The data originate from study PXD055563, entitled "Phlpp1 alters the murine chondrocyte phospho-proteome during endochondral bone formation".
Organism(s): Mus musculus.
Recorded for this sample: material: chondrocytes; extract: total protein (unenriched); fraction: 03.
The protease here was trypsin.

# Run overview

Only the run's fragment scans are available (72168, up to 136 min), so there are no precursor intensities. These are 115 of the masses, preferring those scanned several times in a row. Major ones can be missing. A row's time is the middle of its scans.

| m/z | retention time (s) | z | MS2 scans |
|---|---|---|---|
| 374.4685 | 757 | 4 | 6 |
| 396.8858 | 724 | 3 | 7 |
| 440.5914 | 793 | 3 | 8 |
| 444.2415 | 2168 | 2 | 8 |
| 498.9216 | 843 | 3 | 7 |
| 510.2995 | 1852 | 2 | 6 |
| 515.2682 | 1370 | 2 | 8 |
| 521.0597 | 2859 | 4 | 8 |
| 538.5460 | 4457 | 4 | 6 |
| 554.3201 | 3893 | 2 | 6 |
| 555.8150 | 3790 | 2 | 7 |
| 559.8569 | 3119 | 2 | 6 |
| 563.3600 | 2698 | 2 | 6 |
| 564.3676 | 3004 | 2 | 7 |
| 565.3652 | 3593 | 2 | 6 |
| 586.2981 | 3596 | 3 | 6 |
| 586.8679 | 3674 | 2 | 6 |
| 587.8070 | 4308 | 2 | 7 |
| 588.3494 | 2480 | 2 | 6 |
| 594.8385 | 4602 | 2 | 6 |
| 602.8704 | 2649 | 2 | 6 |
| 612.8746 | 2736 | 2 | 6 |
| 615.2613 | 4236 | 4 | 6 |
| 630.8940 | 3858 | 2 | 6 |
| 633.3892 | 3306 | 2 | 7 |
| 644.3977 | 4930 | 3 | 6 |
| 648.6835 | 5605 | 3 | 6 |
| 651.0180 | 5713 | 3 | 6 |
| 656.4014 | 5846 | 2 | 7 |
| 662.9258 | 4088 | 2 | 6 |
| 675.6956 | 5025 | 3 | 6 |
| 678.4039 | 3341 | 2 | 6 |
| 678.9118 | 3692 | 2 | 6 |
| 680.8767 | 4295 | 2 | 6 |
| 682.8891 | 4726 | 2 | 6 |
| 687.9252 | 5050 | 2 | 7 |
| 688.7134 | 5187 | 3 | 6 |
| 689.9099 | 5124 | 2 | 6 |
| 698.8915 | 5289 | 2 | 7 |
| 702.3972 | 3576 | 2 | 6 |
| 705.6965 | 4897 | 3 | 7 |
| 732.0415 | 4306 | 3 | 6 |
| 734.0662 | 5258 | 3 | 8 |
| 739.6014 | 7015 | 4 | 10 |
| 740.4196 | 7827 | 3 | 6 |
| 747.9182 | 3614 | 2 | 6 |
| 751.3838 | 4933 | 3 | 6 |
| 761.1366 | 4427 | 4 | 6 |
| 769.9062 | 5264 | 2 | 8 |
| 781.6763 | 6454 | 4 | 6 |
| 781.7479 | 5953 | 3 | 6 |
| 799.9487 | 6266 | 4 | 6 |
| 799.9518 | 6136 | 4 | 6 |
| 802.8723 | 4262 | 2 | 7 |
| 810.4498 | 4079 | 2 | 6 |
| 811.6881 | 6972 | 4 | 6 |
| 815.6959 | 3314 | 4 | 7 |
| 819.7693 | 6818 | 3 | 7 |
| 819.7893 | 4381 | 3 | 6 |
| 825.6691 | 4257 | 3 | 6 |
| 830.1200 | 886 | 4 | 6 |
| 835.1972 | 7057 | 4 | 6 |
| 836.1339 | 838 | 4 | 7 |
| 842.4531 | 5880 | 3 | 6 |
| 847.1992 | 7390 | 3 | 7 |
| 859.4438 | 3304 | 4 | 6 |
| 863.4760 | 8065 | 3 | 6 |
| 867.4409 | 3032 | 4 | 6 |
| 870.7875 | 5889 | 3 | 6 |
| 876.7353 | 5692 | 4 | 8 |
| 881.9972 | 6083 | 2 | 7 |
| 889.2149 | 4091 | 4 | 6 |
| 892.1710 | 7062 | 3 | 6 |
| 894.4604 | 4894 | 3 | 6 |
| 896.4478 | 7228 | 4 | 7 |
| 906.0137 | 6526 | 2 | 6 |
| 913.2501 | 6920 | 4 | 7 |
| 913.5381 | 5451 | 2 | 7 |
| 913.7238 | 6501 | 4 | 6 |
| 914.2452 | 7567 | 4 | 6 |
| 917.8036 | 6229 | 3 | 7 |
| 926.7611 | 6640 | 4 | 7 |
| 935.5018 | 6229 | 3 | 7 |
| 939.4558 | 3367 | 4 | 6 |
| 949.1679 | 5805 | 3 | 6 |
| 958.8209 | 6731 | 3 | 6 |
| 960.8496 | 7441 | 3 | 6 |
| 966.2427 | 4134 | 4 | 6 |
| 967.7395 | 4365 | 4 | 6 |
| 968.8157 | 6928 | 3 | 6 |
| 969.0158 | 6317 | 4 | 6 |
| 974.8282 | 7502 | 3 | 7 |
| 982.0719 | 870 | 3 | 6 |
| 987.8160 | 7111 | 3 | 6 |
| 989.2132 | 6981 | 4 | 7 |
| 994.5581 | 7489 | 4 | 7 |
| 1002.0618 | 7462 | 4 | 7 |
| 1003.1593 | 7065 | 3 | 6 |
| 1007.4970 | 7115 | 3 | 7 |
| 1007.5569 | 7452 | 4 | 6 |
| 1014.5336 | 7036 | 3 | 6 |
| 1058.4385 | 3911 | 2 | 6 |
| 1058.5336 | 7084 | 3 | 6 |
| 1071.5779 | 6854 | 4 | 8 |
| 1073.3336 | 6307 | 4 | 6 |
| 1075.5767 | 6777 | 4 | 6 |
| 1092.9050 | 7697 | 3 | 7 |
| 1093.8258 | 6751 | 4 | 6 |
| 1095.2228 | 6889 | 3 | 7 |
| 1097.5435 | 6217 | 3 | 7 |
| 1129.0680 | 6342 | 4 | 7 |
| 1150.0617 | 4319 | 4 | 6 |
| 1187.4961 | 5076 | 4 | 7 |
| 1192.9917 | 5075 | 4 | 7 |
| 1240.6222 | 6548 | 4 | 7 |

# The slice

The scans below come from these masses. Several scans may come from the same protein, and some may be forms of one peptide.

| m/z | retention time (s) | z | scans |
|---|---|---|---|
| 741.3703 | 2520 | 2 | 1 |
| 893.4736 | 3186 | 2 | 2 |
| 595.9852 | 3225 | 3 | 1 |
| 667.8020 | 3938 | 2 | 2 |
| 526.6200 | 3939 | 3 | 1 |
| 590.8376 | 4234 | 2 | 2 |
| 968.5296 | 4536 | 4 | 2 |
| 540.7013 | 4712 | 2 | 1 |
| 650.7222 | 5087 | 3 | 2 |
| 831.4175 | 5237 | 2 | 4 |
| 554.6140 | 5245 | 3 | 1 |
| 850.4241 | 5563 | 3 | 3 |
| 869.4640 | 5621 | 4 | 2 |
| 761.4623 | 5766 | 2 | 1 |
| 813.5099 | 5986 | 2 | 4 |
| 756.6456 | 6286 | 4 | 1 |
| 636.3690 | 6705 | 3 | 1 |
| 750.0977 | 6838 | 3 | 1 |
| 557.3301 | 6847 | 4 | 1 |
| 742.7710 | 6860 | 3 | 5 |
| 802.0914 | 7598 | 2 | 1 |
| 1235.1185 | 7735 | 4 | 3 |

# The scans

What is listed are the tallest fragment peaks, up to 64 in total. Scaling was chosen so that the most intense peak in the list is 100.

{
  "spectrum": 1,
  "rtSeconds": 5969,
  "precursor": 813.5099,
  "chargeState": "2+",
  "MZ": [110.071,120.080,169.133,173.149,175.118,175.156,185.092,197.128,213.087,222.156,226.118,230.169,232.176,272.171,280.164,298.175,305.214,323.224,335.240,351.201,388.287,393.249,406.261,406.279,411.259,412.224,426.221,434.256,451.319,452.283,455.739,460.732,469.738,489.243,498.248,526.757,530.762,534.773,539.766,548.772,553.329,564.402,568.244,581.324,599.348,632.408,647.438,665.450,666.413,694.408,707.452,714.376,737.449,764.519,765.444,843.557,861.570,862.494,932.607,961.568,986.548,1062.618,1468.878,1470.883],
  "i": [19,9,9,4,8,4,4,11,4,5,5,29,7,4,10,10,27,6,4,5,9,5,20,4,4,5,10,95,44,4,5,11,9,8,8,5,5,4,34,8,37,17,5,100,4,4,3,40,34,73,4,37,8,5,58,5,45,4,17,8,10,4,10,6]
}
Sequences that fit:
* (tmtpro)-EFIAPVTLK(tmtpro) | 99%
From: Procollagen-lysine,2-oxoglutarate 5-dioxygenase 2 (Plod2, Q9R0B9)
Assigned peaks: 120.080 (immonium F), 169.133 (internal PV-CO), 197.128 (internal PV), 280.164 (internal PVT-H2O), 298.175 (internal PVT), 305.214 (intact tag), 406.261 (a1), 411.259 (internal PVTL), 434.256 (b1), 451.319 (y1), 553.329 (a2), 564.402 (y2), 581.324 (b2), 647.438 (y3-H2O), 665.450 (y3), 666.413 (a3), 694.408 (b3), 737.449 (a4), 764.519 (y4), 765.444 (b4), 843.557 (y5-H2O), 861.570 (y5), 862.494 (b5), 932.607 (y6), 961.568 (b6), 1062.618 (b7)

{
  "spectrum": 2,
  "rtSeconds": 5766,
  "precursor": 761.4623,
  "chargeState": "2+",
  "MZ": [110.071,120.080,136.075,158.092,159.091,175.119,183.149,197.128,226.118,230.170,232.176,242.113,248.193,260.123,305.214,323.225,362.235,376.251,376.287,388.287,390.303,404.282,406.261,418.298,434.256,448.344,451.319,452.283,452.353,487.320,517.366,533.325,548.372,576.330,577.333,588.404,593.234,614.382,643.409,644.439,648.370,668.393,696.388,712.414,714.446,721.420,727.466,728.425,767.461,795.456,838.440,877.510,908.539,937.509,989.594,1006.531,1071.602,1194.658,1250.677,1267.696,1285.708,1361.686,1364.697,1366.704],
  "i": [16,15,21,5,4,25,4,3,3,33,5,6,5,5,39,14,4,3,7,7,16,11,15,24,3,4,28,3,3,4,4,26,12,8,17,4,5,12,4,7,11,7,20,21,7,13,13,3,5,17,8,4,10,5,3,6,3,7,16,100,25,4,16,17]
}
Sequences that fit:
* (tmtpro)-IDYVLYK(tmtpro) | 99%
From: Sphingomyelin phosphodiesterase 2 (Smpd2, O70572)
Assigned peaks: 136.075 (immonium Y), 305.214 (intact tag), 390.303 (a1), 418.298 (b1), 451.319 (y1), 533.325 (b2), 614.382 (y2), 668.393 (a3), 696.388 (b3), 727.466 (y3), 767.461 (a4), 795.456 (b4), 908.539 (b5), 989.594 (y5), 1071.602 (b6)

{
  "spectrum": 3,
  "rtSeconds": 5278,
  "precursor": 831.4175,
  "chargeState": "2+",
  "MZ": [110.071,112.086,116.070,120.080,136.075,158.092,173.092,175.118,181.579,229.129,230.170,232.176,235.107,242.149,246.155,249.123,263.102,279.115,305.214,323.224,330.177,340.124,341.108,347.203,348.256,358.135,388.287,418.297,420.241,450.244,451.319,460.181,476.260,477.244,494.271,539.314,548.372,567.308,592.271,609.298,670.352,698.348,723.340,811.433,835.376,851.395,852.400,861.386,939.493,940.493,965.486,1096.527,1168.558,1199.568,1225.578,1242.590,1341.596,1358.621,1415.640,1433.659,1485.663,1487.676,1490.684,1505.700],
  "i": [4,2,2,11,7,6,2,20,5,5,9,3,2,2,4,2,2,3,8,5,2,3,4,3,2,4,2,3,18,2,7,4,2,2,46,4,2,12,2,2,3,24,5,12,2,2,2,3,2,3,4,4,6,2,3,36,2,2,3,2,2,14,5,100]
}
Sequences that fit:
* (tmtpro)-DFMIQGGDFTAR | 99%
From: Peptidyl-prolyl cis-trans isomerase C (Ppic, P30412)
Assigned peaks: 112.086 (immonium R-NH3), 120.080 (immonium F), 158.092 (y1-NH3), 173.092 (internal TA), 175.118 (y1), 229.129 (y2-NH3), 235.107 (internal DF-CO), 242.149 (internal IQ), 246.155 (y2), 249.123 (internal FT), 263.102 (internal DF), 279.115 (internal FM), 305.214 (intact tag), 330.177 (y3-NH3), 347.203 (y3), 358.135 (internal QGGD), 420.241 (b1), 476.260 (y4-H2O), 477.244 (y4-NH3), 494.271 (y4), 539.314 (a2), 567.308 (b2), 592.271 (y5-NH3), 609.298 (y5), 670.352 (a3), 698.348 (b3), 723.340 (y7), 811.433 (b4), 851.395 (y8), 852.400 (y8 13C), 939.493 (b5), 1168.558 (b8), 1242.590 (y11)

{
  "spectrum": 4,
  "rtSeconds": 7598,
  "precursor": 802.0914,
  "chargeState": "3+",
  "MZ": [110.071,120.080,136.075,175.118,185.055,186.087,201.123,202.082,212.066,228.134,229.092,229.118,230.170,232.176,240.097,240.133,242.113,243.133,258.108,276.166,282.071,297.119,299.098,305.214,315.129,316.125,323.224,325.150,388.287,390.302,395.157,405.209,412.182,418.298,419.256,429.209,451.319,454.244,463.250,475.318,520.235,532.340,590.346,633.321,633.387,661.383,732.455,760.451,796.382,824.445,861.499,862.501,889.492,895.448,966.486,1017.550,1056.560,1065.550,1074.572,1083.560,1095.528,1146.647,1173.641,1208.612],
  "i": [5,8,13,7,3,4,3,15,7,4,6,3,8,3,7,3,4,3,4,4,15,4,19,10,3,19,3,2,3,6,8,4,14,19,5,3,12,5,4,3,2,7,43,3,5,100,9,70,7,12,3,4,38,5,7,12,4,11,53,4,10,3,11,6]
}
Sequences that fit:
* (tmtpro)-NLEYTASLLEAVYIDETR | 99%
From: Dual specificity calcium/calmodulin-dependent 3',5'-cyclic nucleotide phosphodiesterase 1B (Pde1b, Q01065)
Assigned peaks: 136.075 (immonium Y), 175.118 (y1), 276.166 (y2), 305.214 (intact tag), 405.209 (y3), 419.256 (b1), 520.235 (y4), 532.340 (b2), 633.321 (y5), 633.387 (a3), 661.383 (b3), 796.382 (y6), 824.445 (b4), 895.448 (y7), 966.486 (y8), 1065.550 (b7-H2O), 1083.560 (b7), 1095.528 (y9), 1208.612 (y10)

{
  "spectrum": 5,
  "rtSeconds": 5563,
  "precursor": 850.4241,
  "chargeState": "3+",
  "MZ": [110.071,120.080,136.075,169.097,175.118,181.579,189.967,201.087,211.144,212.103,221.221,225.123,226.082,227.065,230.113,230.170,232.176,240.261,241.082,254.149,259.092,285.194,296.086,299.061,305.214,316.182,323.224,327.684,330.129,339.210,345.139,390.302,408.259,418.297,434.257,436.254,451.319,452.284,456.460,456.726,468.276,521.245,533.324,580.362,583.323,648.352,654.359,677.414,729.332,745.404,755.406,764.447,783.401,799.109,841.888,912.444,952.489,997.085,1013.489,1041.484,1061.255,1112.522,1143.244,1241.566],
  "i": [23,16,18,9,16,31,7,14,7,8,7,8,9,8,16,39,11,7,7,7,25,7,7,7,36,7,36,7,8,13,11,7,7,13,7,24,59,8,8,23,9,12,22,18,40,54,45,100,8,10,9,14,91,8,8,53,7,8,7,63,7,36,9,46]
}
Sequences that fit:
* (tmtpro)-MFAEEEAELTQDSSPEK(tmtpro) | 99%
From: Nucleotide exchange factor SIL1 (Sil1, Q9EPK6)
Assigned peaks: 120.080 (immonium F), 201.087 (internal AE), 212.103 (internal TQ-H2O), 230.113 (internal TQ), 241.082 (internal EE-H2O), 259.092 (internal EE), 305.214 (intact tag), 330.129 (internal AEE), 339.210 (y3²⁺), 345.139 (internal TQD), 408.259 (a1), 436.254 (b1), 451.319 (y1), 580.362 (y2), 583.323 (b2), 654.359 (b3), 677.414 (y3), 755.406 (a4), 764.447 (y4), 783.401 (b4), 912.444 (b5), 1013.489 (a6), 1041.484 (b6), 1112.522 (b7), 1241.566 (b8)

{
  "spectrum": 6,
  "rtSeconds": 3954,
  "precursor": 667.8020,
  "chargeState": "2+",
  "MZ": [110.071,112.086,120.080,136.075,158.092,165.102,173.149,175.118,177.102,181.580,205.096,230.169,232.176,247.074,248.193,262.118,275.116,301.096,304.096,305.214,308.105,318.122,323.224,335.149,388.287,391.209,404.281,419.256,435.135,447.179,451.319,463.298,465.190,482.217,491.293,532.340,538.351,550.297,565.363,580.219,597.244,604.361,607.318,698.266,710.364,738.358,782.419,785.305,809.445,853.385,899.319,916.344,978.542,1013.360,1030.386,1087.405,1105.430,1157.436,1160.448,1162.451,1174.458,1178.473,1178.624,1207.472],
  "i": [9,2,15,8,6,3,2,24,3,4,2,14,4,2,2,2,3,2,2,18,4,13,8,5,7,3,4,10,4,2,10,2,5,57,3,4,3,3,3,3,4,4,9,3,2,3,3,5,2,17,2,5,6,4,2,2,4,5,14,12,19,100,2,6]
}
Sequences that fit:
* (tmtpro)-NMGMDFC(cam)R | 99%
From: Procollagen-lysine,2-oxoglutarate 5-dioxygenase 2 (Plod2, Q9R0B9)
Assigned peaks: 112.086 (immonium R-NH3), 120.080 (immonium F), 158.092 (y1-NH3), 175.118 (y1), 304.096 (internal GMD), 305.214 (intact tag), 318.122 (y2-NH3), 335.149 (y2), 419.256 (b1), 435.135 (internal MGMD), 465.190 (y3-NH3), 482.217 (y3), 550.297 (b2), 580.219 (y4-NH3), 597.244 (y4), 607.318 (b3), 710.364 (a4), 738.358 (b4), 785.305 (y6), 853.385 (b5), 899.319 (y7-NH3), 916.344 (y7)

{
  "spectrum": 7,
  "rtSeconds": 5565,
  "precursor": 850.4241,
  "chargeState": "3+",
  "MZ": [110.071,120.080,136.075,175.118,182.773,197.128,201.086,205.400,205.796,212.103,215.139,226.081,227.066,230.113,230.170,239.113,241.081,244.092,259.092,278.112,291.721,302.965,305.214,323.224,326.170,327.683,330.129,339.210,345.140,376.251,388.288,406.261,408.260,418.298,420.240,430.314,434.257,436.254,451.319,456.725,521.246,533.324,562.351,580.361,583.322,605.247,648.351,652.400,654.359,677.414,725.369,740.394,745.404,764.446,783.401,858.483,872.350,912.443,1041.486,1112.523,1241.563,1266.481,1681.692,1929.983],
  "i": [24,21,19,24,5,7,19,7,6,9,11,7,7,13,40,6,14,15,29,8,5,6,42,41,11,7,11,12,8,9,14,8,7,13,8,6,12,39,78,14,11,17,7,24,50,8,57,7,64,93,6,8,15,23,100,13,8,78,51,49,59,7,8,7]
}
The same precursor as scan 5 and at about the same time. Shared peaks include scan 5's b6, b7, b8, y1, y2, y3, y3²⁺ and y4.
Sequences that fit:
* (tmtpro)-MFAEEEAELTQDSSPEK(tmtpro) | 99%
From: Nucleotide exchange factor SIL1 (Sil1, Q9EPK6)
Assigned peaks: 120.080 (immonium F), 197.128 (internal LT-H2O), 201.086 (internal AE), 212.103 (internal TQ-H2O), 215.139 (internal LT), 230.113 (internal TQ), 241.081 (internal EE-H2O), 244.092 (internal QD), 259.092 (internal EE), 305.214 (intact tag), 330.129 (internal AEE), 339.210 (y3²⁺), 345.140 (internal TQD), 408.260 (a1), 436.254 (b1), 451.319 (y1), 562.351 (y2-H2O), 580.361 (y2), 583.322 (b2), 654.359 (b3), 677.414 (y3), 764.446 (y4), 783.401 (b4), 912.443 (b5), 1041.486 (b6), 1112.523 (b7), 1241.563 (b8)

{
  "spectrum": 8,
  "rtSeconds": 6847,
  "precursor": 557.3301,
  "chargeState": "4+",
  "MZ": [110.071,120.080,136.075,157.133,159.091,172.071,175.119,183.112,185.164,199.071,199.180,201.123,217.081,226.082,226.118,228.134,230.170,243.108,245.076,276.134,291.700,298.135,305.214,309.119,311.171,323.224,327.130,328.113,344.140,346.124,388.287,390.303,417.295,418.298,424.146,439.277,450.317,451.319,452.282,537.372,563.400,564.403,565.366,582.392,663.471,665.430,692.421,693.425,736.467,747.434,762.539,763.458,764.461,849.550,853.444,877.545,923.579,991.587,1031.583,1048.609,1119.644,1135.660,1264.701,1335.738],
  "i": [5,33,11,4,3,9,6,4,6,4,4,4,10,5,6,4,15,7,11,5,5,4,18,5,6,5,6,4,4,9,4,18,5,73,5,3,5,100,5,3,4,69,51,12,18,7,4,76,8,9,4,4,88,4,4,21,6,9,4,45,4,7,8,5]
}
Sequences that fit:
* (tmtpro)-IFQALNGATDEVVLK(tmtpro) | 99%
From: Procollagen-lysine,2-oxoglutarate 5-dioxygenase 2 (Plod2, Q9R0B9)
Assigned peaks: 120.080 (immonium F), 172.071 (internal NG), 199.071 (internal TD-H2O), 217.081 (internal TD), 228.134 (internal LN), 243.108 (internal NGA), 245.076 (internal DE), 276.134 (internal FQ), 305.214 (intact tag), 328.113 (internal TDE-H2O), 346.124 (internal TDE), 390.303 (a1), 418.298 (b1), 451.319 (y1), 537.372 (a2), 564.403 (y2), 565.366 (b2), 663.471 (y3), 665.430 (a3), 693.425 (b3), 736.467 (a4), 747.434 (b4-NH3), 762.539 (y4), 764.461 (b4), 849.550 (a5), 877.545 (b5), 991.587 (b6), 1031.583 (b7-NH3), 1048.609 (b7), 1119.644 (b8)

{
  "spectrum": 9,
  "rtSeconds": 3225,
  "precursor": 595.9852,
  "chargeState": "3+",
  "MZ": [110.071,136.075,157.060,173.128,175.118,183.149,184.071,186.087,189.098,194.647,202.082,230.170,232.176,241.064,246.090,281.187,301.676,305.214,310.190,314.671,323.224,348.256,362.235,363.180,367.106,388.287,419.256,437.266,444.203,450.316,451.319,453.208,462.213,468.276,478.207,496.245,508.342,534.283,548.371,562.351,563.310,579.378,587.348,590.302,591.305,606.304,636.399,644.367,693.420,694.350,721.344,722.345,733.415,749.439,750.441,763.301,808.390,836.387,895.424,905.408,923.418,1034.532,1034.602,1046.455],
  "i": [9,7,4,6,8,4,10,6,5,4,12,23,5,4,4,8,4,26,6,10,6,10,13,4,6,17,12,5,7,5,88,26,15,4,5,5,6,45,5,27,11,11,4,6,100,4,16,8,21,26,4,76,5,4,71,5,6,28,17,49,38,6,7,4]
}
Sequences that fit:
* (tmtpro)-GGDGMNSIGGGQK(tmtpro) | 99%
From: Procollagen-lysine,2-oxoglutarate 5-dioxygenase 2 (Plod2, Q9R0B9)
Assigned peaks: 184.071 (internal NS-H2O), 186.087 (internal GQ), 202.082 (internal NS), 246.090 (internal MN), 305.214 (intact tag), 310.190 (y3-NH3²⁺), 362.235 (b1), 419.256 (b2), 451.319 (y1), 534.283 (b3), 562.351 (y2-NH3), 563.310 (a4), 579.378 (y2), 591.305 (b4), 636.399 (y3), 693.420 (y4), 694.350 (a5), 722.345 (b5), 733.415 (y5-NH3), 750.441 (y5), 808.390 (a6), 836.387 (b6), 895.424 (a7), 905.408 (b7-H2O), 923.418 (b7)

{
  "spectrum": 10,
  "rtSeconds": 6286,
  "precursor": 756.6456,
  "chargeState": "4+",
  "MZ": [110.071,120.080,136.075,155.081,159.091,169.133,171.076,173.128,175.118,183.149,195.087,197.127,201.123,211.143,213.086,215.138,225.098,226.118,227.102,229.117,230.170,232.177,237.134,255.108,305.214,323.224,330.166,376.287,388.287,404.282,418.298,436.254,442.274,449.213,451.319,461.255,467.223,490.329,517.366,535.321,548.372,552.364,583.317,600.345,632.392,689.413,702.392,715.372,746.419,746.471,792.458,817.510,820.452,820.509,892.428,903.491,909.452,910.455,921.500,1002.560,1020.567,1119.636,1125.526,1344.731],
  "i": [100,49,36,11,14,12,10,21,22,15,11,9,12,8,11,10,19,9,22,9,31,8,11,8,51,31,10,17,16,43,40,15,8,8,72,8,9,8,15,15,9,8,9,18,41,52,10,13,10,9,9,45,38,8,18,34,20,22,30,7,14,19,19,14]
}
Sequences that fit:
* (tmtpro)-VLDGMTVVHSIELQATDGHDRPLTD | 90%
From: Peptidyl-prolyl cis-trans isomerase C (Ppic, P30412)
Assigned peaks: 110.071 (immonium H), 305.214 (intact tag), 330.166 (y3-H2O), 376.287 (a1), 404.282 (b1), 467.223 (internal HSIE), 517.366 (b2), 583.317 (y5-H2O), 632.392 (b3), 689.413 (b4), 792.458 (a5), 820.452 (b5), 892.428 (y8-H2O), 903.491 (b6-H2O), 921.500 (b6), 1002.560 (b7-H2O), 1020.567 (b7), 1119.636 (b8)

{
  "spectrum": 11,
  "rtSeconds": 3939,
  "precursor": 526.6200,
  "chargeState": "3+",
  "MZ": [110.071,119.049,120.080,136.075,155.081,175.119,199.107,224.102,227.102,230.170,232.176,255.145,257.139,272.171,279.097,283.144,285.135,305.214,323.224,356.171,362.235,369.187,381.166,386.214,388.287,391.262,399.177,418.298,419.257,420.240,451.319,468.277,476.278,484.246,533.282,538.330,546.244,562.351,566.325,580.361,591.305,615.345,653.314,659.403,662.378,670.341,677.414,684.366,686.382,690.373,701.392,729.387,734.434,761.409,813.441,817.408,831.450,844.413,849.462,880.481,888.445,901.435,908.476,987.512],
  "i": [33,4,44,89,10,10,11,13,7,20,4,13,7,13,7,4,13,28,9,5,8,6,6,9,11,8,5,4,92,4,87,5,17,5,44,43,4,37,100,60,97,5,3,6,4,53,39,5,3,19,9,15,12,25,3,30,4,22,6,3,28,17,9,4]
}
Sequences that fit:
* (tmtpro)-NFYDGPEK(tmtpro) | 99%
From: NADH dehydrogenase [ubiquinone] 1 beta subcomplex subunit 5, mitochondrial (Ndufb5, Q9CQH3)
Assigned peaks: 120.080 (immonium F), 136.075 (immonium Y), 155.081 (internal GP), 199.107 (internal PE-CO), 227.102 (internal PE), 279.097 (internal YD), 305.214 (intact tag), 391.262 (a1), 419.257 (b1), 451.319 (y1), 538.330 (a2), 562.351 (y2-H2O), 566.325 (b2), 580.361 (y2), 659.403 (y3-H2O), 677.414 (y3), 701.392 (a3), 729.387 (b3), 734.434 (y4), 831.450 (y5-H2O), 844.413 (b4), 849.462 (y5), 901.435 (b5)
Apparently also in the isolation window: (tmtpro)-GNDVAFHFNPR, 3+, precursor 526.61. Ions: 175.119 (y1), 272.171 (y2), 386.214 (y3), 476.278 (b2), 533.282 (y4), 591.305 (b3), 670.341 (y5), 690.373 (b4), 761.409 (b5), 817.408 (y6), 888.445 (y7), 908.476 (b6), 987.512 (y8)

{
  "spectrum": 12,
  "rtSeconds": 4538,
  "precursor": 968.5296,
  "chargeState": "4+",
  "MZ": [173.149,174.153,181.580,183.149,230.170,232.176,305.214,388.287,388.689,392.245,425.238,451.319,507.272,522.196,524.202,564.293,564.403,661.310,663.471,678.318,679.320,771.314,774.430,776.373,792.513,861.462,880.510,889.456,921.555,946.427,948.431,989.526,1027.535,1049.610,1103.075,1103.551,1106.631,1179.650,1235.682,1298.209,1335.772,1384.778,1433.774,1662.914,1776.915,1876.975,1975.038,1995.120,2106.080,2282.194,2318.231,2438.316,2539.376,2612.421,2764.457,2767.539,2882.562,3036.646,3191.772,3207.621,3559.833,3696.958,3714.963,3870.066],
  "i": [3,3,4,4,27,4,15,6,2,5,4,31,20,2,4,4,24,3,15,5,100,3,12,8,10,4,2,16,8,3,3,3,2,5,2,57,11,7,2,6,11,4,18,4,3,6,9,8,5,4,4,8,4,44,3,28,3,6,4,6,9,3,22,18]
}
Sequences that fit:
* (tmtpro)-SDGDPIVDPEK(tmtpro)DK(tmtpro)EPTEGQEEVLK(tmtpro) | 99%
From: SWI/SNF complex subunit SMARCC2 (Smarcc2, Q6PDG5)
Assigned peaks: 305.214 (intact tag), 392.245 (b1), 425.238 (internal DPIV), 451.319 (y1), 507.272 (b2), 564.293 (b3), 564.403 (y2), 661.310 (b4-H2O), 663.471 (y3), 679.320 (b4), 774.430 (internal DPEK(tmtpro)), 776.373 (b5), 792.513 (y4), 861.462 (a6), 889.456 (b6), 921.555 (y5), 1049.610 (y6), 1103.551 (b8), 1106.631 (y7), 1235.682 (y8), 1335.772 (internal PEK(tmtpro)DK(tmtpro)E), 1384.778 (y16²⁺), 1433.774 (y10), 1876.975 (b12), 1995.120 (y12), 2438.316 (b14)

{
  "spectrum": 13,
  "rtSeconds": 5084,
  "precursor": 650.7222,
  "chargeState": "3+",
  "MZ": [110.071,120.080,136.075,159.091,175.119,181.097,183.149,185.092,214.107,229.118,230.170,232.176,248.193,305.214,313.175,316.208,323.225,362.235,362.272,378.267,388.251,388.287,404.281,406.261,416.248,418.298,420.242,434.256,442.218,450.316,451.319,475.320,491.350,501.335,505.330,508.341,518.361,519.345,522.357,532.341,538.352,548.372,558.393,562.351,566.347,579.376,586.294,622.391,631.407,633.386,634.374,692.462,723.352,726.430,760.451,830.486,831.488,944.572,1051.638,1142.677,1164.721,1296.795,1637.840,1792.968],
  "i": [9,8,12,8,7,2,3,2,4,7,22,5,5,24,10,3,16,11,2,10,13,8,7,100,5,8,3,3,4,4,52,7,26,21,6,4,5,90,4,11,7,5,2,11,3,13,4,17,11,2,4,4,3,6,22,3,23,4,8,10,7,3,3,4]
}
Sequences that fit:
* (tmtpro)-VQVEAIEGGALQK(tmtpro) | 99%
From: Nucleotide exchange factor SIL1 (Sil1, Q9EPK6)
Assigned peaks: 305.214 (intact tag), 404.281 (b1), 451.319 (y1), 532.341 (b2), 562.351 (y2-NH3), 579.376 (y2), 631.407 (b3), 692.462 (y3), 760.451 (b4), 831.488 (b5), 944.572 (b6)

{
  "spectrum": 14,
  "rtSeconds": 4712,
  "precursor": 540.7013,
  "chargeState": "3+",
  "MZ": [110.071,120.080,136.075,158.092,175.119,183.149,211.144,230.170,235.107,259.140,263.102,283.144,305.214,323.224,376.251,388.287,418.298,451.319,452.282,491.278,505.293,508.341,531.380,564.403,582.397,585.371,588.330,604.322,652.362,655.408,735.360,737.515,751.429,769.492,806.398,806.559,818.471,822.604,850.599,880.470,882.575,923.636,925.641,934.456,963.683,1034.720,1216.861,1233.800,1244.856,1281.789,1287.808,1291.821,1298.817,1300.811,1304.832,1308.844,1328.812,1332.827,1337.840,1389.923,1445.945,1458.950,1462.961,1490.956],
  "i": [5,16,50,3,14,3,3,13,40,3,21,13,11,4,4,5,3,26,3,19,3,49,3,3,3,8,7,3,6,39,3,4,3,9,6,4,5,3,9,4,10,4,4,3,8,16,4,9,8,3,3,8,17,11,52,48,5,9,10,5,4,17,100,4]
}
Sequences that fit:
* (tmtpro)-K(tmtpro)IIAPLVTR as its M+1 isotope | 90%
From: Procollagen-lysine,2-oxoglutarate 5-dioxygenase 2 (Plod2, Q9R0B9)
Assigned peaks: 158.092 (y1-NH3), 175.119 (y1), 259.140 (y2-NH3), 305.214 (intact tag), 585.371 (y5), 737.515 (b1), 769.492 (y7), 822.604 (a2), 850.599 (b2), 882.575 (y8), 963.683 (b3), 1034.720 (b4), 1216.861 (a6), 1244.856 (b6)

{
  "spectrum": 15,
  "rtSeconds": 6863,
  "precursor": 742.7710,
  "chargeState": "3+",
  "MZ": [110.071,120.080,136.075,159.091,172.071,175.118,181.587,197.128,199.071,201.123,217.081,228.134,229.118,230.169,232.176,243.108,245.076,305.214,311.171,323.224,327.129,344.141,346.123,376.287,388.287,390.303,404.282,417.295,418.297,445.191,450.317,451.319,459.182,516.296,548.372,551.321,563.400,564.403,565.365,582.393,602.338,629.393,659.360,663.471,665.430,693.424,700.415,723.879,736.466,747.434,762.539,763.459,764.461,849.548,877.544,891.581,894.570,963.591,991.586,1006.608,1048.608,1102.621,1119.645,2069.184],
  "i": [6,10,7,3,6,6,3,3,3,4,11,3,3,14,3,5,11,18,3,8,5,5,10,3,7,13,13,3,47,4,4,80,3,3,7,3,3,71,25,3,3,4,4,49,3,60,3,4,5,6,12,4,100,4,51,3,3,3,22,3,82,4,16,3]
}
Same neutral mass as scan 8, at another charge and at about the same time. Recurring here: that scan's b5, b6, b7, b8, y1, y2, y3 and y4.
Sequences that fit:
* (tmtpro)-IFQALNGATDEVVLK(tmtpro) | 99%
From: Procollagen-lysine,2-oxoglutarate 5-dioxygenase 2 (Plod2, Q9R0B9)
Assigned peaks: 120.080 (immonium F), 172.071 (internal NG), 199.071 (internal TD-H2O), 201.123 (internal EV-CO), 217.081 (internal TD), 228.134 (internal LN), 229.118 (internal EV), 243.108 (internal NGA), 245.076 (internal DE), 305.214 (intact tag), 346.123 (internal TDE), 390.303 (a1), 418.297 (b1), 445.191 (internal TDEV), 451.319 (y1), 564.403 (y2), 565.365 (b2), 663.471 (y3), 665.430 (a3), 693.424 (b3), 736.466 (a4), 747.434 (b4-NH3), 762.539 (y4), 764.461 (b4), 849.548 (a5), 877.544 (b5), 891.581 (y5), 963.591 (a6), 991.586 (b6), 1006.608 (y6), 1048.608 (b7), 1102.621 (b8-NH3), 1119.645 (b8)

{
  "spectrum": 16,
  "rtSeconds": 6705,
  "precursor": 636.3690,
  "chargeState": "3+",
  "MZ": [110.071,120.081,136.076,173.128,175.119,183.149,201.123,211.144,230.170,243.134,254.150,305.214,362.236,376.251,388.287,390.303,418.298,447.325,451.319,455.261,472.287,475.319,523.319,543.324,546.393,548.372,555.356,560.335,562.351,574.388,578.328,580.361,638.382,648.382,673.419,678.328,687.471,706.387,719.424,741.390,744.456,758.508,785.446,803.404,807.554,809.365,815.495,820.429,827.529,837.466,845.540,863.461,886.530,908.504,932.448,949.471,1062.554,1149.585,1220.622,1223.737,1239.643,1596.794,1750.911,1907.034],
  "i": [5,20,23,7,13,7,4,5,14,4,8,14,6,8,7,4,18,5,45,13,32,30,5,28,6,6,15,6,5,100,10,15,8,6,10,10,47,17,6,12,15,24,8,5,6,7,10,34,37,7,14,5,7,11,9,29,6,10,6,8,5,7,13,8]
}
Sequences that fit:
* (tmtpro)-GLVIASLENYAPLSR | 99%
From: Cytochrome b-c1 complex subunit 2, mitochondrial (Uqcrc2, Q9DB77)
Assigned peaks: 136.076 (immonium Y), 173.128 (internal SL-CO), 175.119 (y1), 183.149 (internal PL-CO), 201.123 (internal SL), 211.144 (internal PL), 243.134 (internal LE), 305.214 (intact tag), 362.236 (b1), 447.325 (a2), 455.261 (y4-NH3), 472.287 (y4), 475.319 (b2), 543.324 (y5), 546.393 (a3), 574.388 (b3), 687.471 (b4), 706.387 (y6), 758.508 (b5), 803.404 (y7-NH3), 820.429 (y7), 827.529 (b6-H2O), 845.540 (b6), 932.448 (y8-NH3), 949.471 (y8), 1062.554 (y9), 1149.585 (y10), 1220.622 (y11)

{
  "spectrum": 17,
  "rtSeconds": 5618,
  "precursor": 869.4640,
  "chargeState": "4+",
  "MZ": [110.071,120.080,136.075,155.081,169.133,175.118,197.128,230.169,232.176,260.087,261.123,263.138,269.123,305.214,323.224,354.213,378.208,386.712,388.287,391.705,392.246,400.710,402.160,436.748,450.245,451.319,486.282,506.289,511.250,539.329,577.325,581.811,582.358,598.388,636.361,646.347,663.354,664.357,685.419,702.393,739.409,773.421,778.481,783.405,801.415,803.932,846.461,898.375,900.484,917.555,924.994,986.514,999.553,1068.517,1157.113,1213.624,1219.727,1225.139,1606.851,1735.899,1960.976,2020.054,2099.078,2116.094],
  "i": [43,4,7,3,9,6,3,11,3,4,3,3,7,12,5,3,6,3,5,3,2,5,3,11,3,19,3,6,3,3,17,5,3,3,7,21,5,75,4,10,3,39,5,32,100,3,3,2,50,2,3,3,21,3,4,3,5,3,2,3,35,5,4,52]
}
Sequences that fit:
* (tmtpro)-SNASHVVYPVPGNLEEEEWVRPVMK(tmtpro) | 99%
From: SWI/SNF complex subunit SMARCC2 (Smarcc2, Q6PDG5)
Assigned peaks: 110.071 (immonium H), 136.075 (immonium Y), 155.081 (internal PG), 169.133 (internal PV-CO), 197.128 (internal PV), 261.123 (internal YP), 263.138 (internal VY), 269.123 (internal PGN), 305.214 (intact tag), 392.246 (b1), 451.319 (y1), 506.289 (b2), 511.250 (internal PGNLE), 577.325 (b3), 581.811 (b8²⁺), 582.358 (y2), 636.361 (a4), 646.347 (b4-H2O), 664.357 (b4), 739.409 (y9²⁺), 773.421 (a5), 778.481 (y4), 783.405 (b5-H2O), 801.415 (b5), 803.932 (y10²⁺), 900.484 (b6), 917.555 (y5-NH3), 924.994 (y12²⁺), 999.553 (b7), 1157.113 (y17²⁺), 1219.727 (y7), 1606.851 (y10), 1735.899 (y11), 2020.054 (y14), 2099.078 (y15-H2O)

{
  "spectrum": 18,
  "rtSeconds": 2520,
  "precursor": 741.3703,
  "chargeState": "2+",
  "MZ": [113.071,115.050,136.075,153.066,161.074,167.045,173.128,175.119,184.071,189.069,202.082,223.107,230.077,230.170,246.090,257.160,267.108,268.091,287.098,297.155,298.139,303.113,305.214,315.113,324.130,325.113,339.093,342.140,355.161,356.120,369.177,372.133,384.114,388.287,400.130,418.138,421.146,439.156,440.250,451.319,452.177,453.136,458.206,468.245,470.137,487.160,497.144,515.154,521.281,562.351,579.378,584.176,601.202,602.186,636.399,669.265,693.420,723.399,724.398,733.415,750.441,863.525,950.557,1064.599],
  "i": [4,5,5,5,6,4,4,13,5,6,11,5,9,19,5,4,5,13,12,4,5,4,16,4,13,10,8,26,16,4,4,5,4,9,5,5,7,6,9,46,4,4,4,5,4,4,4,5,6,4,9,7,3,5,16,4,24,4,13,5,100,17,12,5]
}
Relative to scan 9, the neutral mass is about 304.21 Da lighter. Shared peaks include scan 9's y1, y2, y3, y4 and y5. Moved by the same mass: scan 9's b2 to 115.050, b3 to 230.077, b4 to 287.098, b5 to 418.138.
Sequences that fit:
* GGDGMNSIGGGQK(tmtpro) | 99%
From: Procollagen-lysine,2-oxoglutarate 5-dioxygenase 2 (Plod2, Q9R0B9)
Assigned peaks: 115.050 (b2), 161.074 (internal GM-CO), 189.069 (internal GM), 202.082 (a3), 230.077 (b3), 246.090 (internal MN), 287.098 (b4), 303.113 (internal GMN), 305.214 (intact tag), 400.130 (b5-H2O), 418.138 (b5), 451.319 (y1), 515.154 (b6-NH3), 562.351 (y2-NH3), 579.378 (y2), 601.202 (b7-H2O), 602.186 (b7-NH3), 636.399 (y3), 693.420 (y4), 733.415 (y5-NH3), 750.441 (y5), 863.525 (y6), 950.557 (y7), 1064.599 (y8)

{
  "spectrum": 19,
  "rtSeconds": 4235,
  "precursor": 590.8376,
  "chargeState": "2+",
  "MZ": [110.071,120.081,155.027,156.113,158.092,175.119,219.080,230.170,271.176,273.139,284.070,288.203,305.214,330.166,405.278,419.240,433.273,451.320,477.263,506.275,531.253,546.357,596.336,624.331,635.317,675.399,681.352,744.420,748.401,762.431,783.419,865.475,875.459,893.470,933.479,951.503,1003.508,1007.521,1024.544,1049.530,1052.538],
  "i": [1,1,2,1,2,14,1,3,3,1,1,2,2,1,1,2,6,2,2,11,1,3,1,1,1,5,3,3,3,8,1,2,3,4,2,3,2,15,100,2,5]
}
Sequences that fit:
* (tmtpro)-QLESMIR | 99%
From: DNA replication licensing factor MCM6 (Mcm6, P97311)
Assigned peaks: 158.092 (y1-NH3), 175.119 (y1), 271.176 (y2-NH3), 288.203 (y2), 305.214 (intact tag), 330.166 (internal LES), 405.278 (a1), 419.240 (y3), 433.273 (b1), 506.275 (y4), 546.357 (b2), 635.317 (y5), 675.399 (b3), 744.420 (b4-H2O), 748.401 (y6), 762.431 (b4), 865.475 (a5), 875.459 (b5-H2O), 893.470 (b5)

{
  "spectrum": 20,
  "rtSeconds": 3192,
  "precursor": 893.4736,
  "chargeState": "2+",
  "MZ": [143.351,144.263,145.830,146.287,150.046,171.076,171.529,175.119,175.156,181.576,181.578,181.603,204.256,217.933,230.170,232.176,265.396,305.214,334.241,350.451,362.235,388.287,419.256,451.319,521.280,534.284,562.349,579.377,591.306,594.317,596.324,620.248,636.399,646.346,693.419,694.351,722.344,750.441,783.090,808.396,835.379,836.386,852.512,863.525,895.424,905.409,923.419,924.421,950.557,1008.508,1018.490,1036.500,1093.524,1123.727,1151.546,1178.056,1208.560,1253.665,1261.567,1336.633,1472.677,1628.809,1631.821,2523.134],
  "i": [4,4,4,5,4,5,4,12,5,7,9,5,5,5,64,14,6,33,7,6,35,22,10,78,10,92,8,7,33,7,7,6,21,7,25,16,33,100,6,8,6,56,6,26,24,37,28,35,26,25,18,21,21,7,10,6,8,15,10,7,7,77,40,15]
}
The same neutral mass as scan 9, in a different charge state. Shared peaks include that scan's b5, b6, b7, y1, y2, y3, y4 and y5.
Sequences that fit:
* (tmtpro)-GGDGMNSIGGGQK(tmtpro) | 99%
From: Procollagen-lysine,2-oxoglutarate 5-dioxygenase 2 (Plod2, Q9R0B9)
Assigned peaks: 305.214 (intact tag), 334.241 (a1), 362.235 (b1), 419.256 (b2), 451.319 (y1), 534.284 (b3), 562.349 (y2-NH3), 579.377 (y2), 591.306 (b4), 636.399 (y3), 693.419 (y4), 694.351 (a5), 722.344 (b5), 750.441 (y5), 808.396 (a6), 836.386 (b6), 863.525 (y6), 895.424 (a7), 905.409 (b7-H2O), 923.419 (b7), 950.557 (y7), 1008.508 (a8), 1018.490 (b8-H2O), 1036.500 (b8), 1093.524 (b9)

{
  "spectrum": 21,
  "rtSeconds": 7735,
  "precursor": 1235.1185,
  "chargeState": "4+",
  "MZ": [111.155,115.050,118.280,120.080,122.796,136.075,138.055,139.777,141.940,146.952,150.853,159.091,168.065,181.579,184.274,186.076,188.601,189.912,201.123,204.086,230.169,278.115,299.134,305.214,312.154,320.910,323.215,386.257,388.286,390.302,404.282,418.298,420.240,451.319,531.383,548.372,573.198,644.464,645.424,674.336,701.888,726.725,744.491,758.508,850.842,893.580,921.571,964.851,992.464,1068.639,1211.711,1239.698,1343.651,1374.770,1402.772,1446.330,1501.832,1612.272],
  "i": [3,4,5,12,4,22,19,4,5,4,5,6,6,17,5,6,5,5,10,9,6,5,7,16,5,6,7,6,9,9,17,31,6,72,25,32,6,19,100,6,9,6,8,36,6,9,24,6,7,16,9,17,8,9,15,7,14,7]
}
Sequences that fit:
* (tmtpro)-ILLNYFGNYVPNSWTQEN(deam)GC(cam)ALC(cam)DVDTIDLSTVDVPPK(tmtpro) | 70%
* (tmtpro)-ILLNYFGNYVPN(deam)SWTQENGC(cam)ALC(cam)DVDTIDLSTVDVPPK(tmtpro) | 15%
From: Procollagen-lysine,2-oxoglutarate 5-dioxygenase 2 (Plod2, Q9R0B9)
Assigned peaks, assuming the first: 120.080 (immonium F), 136.075 (immonium Y), 159.091 (immonium W), 201.123 (internal LS), 278.115 (internal NY), 299.134 (internal PNS), 305.214 (intact tag), 312.154 (internal DVP), 323.215 (y3²⁺), 390.302 (a1), 418.298 (b1), 451.319 (y1), 531.383 (b2), 548.372 (y2), 644.464 (b3), 645.424 (y3), 744.491 (y4), 758.508 (b4), 893.580 (a5), 921.571 (b5), 1068.639 (b6), 1211.711 (a8), 1239.698 (b8), 1374.770 (y10), 1402.772 (b9), 1501.832 (b10)

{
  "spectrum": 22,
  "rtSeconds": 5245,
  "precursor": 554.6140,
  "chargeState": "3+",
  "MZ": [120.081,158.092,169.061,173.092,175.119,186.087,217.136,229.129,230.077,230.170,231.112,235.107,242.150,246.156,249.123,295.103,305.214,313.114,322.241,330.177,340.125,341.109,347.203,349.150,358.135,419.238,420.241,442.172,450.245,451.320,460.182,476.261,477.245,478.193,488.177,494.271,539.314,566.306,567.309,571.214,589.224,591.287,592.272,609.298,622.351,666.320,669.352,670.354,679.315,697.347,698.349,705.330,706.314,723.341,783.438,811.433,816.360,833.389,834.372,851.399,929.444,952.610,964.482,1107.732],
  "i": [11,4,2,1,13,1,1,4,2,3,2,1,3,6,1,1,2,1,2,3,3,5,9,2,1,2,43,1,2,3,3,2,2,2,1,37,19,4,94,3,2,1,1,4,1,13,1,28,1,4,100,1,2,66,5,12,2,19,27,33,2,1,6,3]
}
Same neutral mass as scan 3, in a different charge state. Recurring here: scan 3's b4, y1, y2, y3, y4, y5, y7 and y8.
Sequences that fit:
* (tmtpro)-DFMIQGGDFTAR | 99%
From: Peptidyl-prolyl cis-trans isomerase C (Ppic, P30412)
Assigned peaks: 120.081 (immonium F), 158.092 (y1-NH3), 173.092 (internal TA), 175.119 (y1), 186.087 (internal QG), 229.129 (y2-NH3), 230.077 (internal GGD), 231.112 (internal FT-H2O), 242.150 (internal IQ), 246.156 (y2), 249.123 (internal FT), 305.214 (intact tag), 330.177 (y3-NH3), 347.203 (y3), 358.135 (internal QGGD), 420.241 (b1), 476.261 (y4-H2O), 477.245 (y4-NH3), 494.271 (y4), 539.314 (a2), 567.309 (b2), 591.287 (y5-H2O), 592.272 (y5-NH3), 609.298 (y5), 666.320 (y6), 670.354 (a3), 698.349 (b3), 705.330 (y7-H2O), 706.314 (y7-NH3), 723.341 (y7), 783.438 (a4), 811.433 (b4), 833.389 (y8-H2O), 834.372 (y8-NH3), 851.399 (y8), 964.482 (y9)

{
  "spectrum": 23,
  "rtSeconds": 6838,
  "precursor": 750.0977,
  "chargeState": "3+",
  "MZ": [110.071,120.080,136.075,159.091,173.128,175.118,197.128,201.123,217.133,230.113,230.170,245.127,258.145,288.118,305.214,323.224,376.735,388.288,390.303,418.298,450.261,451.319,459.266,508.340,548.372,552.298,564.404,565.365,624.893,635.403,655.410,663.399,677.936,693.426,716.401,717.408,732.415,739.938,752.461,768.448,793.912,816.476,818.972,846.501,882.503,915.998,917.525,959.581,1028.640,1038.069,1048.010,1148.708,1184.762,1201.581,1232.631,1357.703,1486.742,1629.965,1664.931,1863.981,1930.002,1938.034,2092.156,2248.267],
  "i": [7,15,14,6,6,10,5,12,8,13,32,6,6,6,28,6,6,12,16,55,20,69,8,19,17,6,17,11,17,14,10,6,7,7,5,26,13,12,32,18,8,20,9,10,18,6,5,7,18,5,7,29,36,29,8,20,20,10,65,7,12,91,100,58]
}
Relative to scan 8, the neutral mass is about 21.98 Da heavier. The peaks in common include that scan's b1, b2, b3, y1 and y2.
Sequences that fit:
* (tmtpro)-IFQALNGATDEVVLK(tmtpro) with a sodium ion in place of a proton (+21.982 Da); the site is not settled | 90%
From: Procollagen-lysine,2-oxoglutarate 5-dioxygenase 2 (Plod2, Q9R0B9)
Assigned peaks: 120.080 (immonium F), 305.214 (intact tag), 390.303 (a1), 418.298 (b1), 451.319 (y1), 564.404 (y2), 565.365 (b2), 693.426 (b3), 915.998 (y14²⁺), 1357.703 (b10), 1486.742 (b11), 2248.267 (precursor)

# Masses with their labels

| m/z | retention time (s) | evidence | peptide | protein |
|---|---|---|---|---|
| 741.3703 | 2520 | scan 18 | GGDGMNSIGGGQK(tmtpro) | Plod2 |
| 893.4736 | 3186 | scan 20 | (tmtpro)-GGDGMNSIGGGQK(tmtpro) | Plod2 |
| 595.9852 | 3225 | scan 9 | (tmtpro)-GGDGMNSIGGGQK(tmtpro) | Plod2 |
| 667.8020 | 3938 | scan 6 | (tmtpro)-NMGMDFC(cam)R | Plod2 |
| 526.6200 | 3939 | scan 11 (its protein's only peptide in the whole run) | (tmtpro)-NFYDGPEK(tmtpro) | Ndufb5 (rests on one peptide) |
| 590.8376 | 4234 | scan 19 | (tmtpro)-QLESMIR | Mcm6 |
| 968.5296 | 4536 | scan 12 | (tmtpro)-SDGDPIVDPEK(tmtpro)DK(tmtpro)EPTEGQEEVLK(tmtpro) | Smarcc2 |
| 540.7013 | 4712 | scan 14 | (tmtpro)-K(tmtpro)IIAPLVTR as its M+1 isotope | Plod2 |
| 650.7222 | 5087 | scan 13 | (tmtpro)-VQVEAIEGGALQK(tmtpro) | Sil1 |
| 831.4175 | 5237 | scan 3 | (tmtpro)-DFMIQGGDFTAR | Ppic |
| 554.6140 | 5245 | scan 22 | (tmtpro)-DFMIQGGDFTAR | Ppic |
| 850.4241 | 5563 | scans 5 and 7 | (tmtpro)-MFAEEEAELTQDSSPEK(tmtpro) | Sil1 |
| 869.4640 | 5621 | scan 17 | (tmtpro)-SNASHVVYPVPGNLEEEEWVRPVMK(tmtpro) | Smarcc2 |
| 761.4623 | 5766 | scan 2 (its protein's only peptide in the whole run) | (tmtpro)-IDYVLYK(tmtpro) | Smpd2 (rests on one peptide) |
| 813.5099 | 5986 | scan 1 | (tmtpro)-EFIAPVTLK(tmtpro) | Plod2 |
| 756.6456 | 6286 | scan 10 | (tmtpro)-VLDGMTVVHSIELQATDGHDRPLTD | Ppic |
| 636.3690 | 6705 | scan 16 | (tmtpro)-GLVIASLENYAPLSR | Uqcrc2 |
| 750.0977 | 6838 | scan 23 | (tmtpro)-IFQALNGATDEVVLK(tmtpro) with a sodium ion in place of a proton (+21.982 Da) (unlocalised) | Plod2 |
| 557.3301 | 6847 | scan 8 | (tmtpro)-IFQALNGATDEVVLK(tmtpro) | Plod2 |
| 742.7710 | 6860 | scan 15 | (tmtpro)-IFQALNGATDEVVLK(tmtpro) | Plod2 |
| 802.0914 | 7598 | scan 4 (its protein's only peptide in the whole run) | (tmtpro)-NLEYTASLLEAVYIDETR | Pde1b (rests on one peptide) |
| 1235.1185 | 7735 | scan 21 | (tmtpro)-ILLNYFGNYVPNSWTQEN(deam)GC(cam)ALC(cam)DVDTIDLSTVDVPPK(tmtpro) (uncertain) | Plod2 |

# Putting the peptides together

- Scans 1, 6, 8, 9, 14, 15, 18, 20, 21 and 23: 6 peptides of Procollagen-lysine,2-oxoglutarate 5-dioxygenase 2 (Plod2, Q9R0B9). These scans cover residues 77-89, 218-232, 260-297, 373-380, 412-420 and 628-636 of its 737 residues.
- Scans 3, 10 and 22: 2 peptides of Peptidyl-prolyl cis-trans isomerase C (Ppic, P30412). These scans cover residues 93-104 and 166-190 of its 212 residues.
- Scans 5, 7 and 13: 2 peptides of Nucleotide exchange factor SIL1 (Sil1, Q9EPK6). These scans cover residues 264-276 and 348-364 of its 465 residues.
- Scans 12 and 17: 2 peptides of SWI/SNF complex subunit SMARCC2 (Smarcc2, Q6PDG5). These scans cover residues 172-196 and 813-836 of its 1213 residues.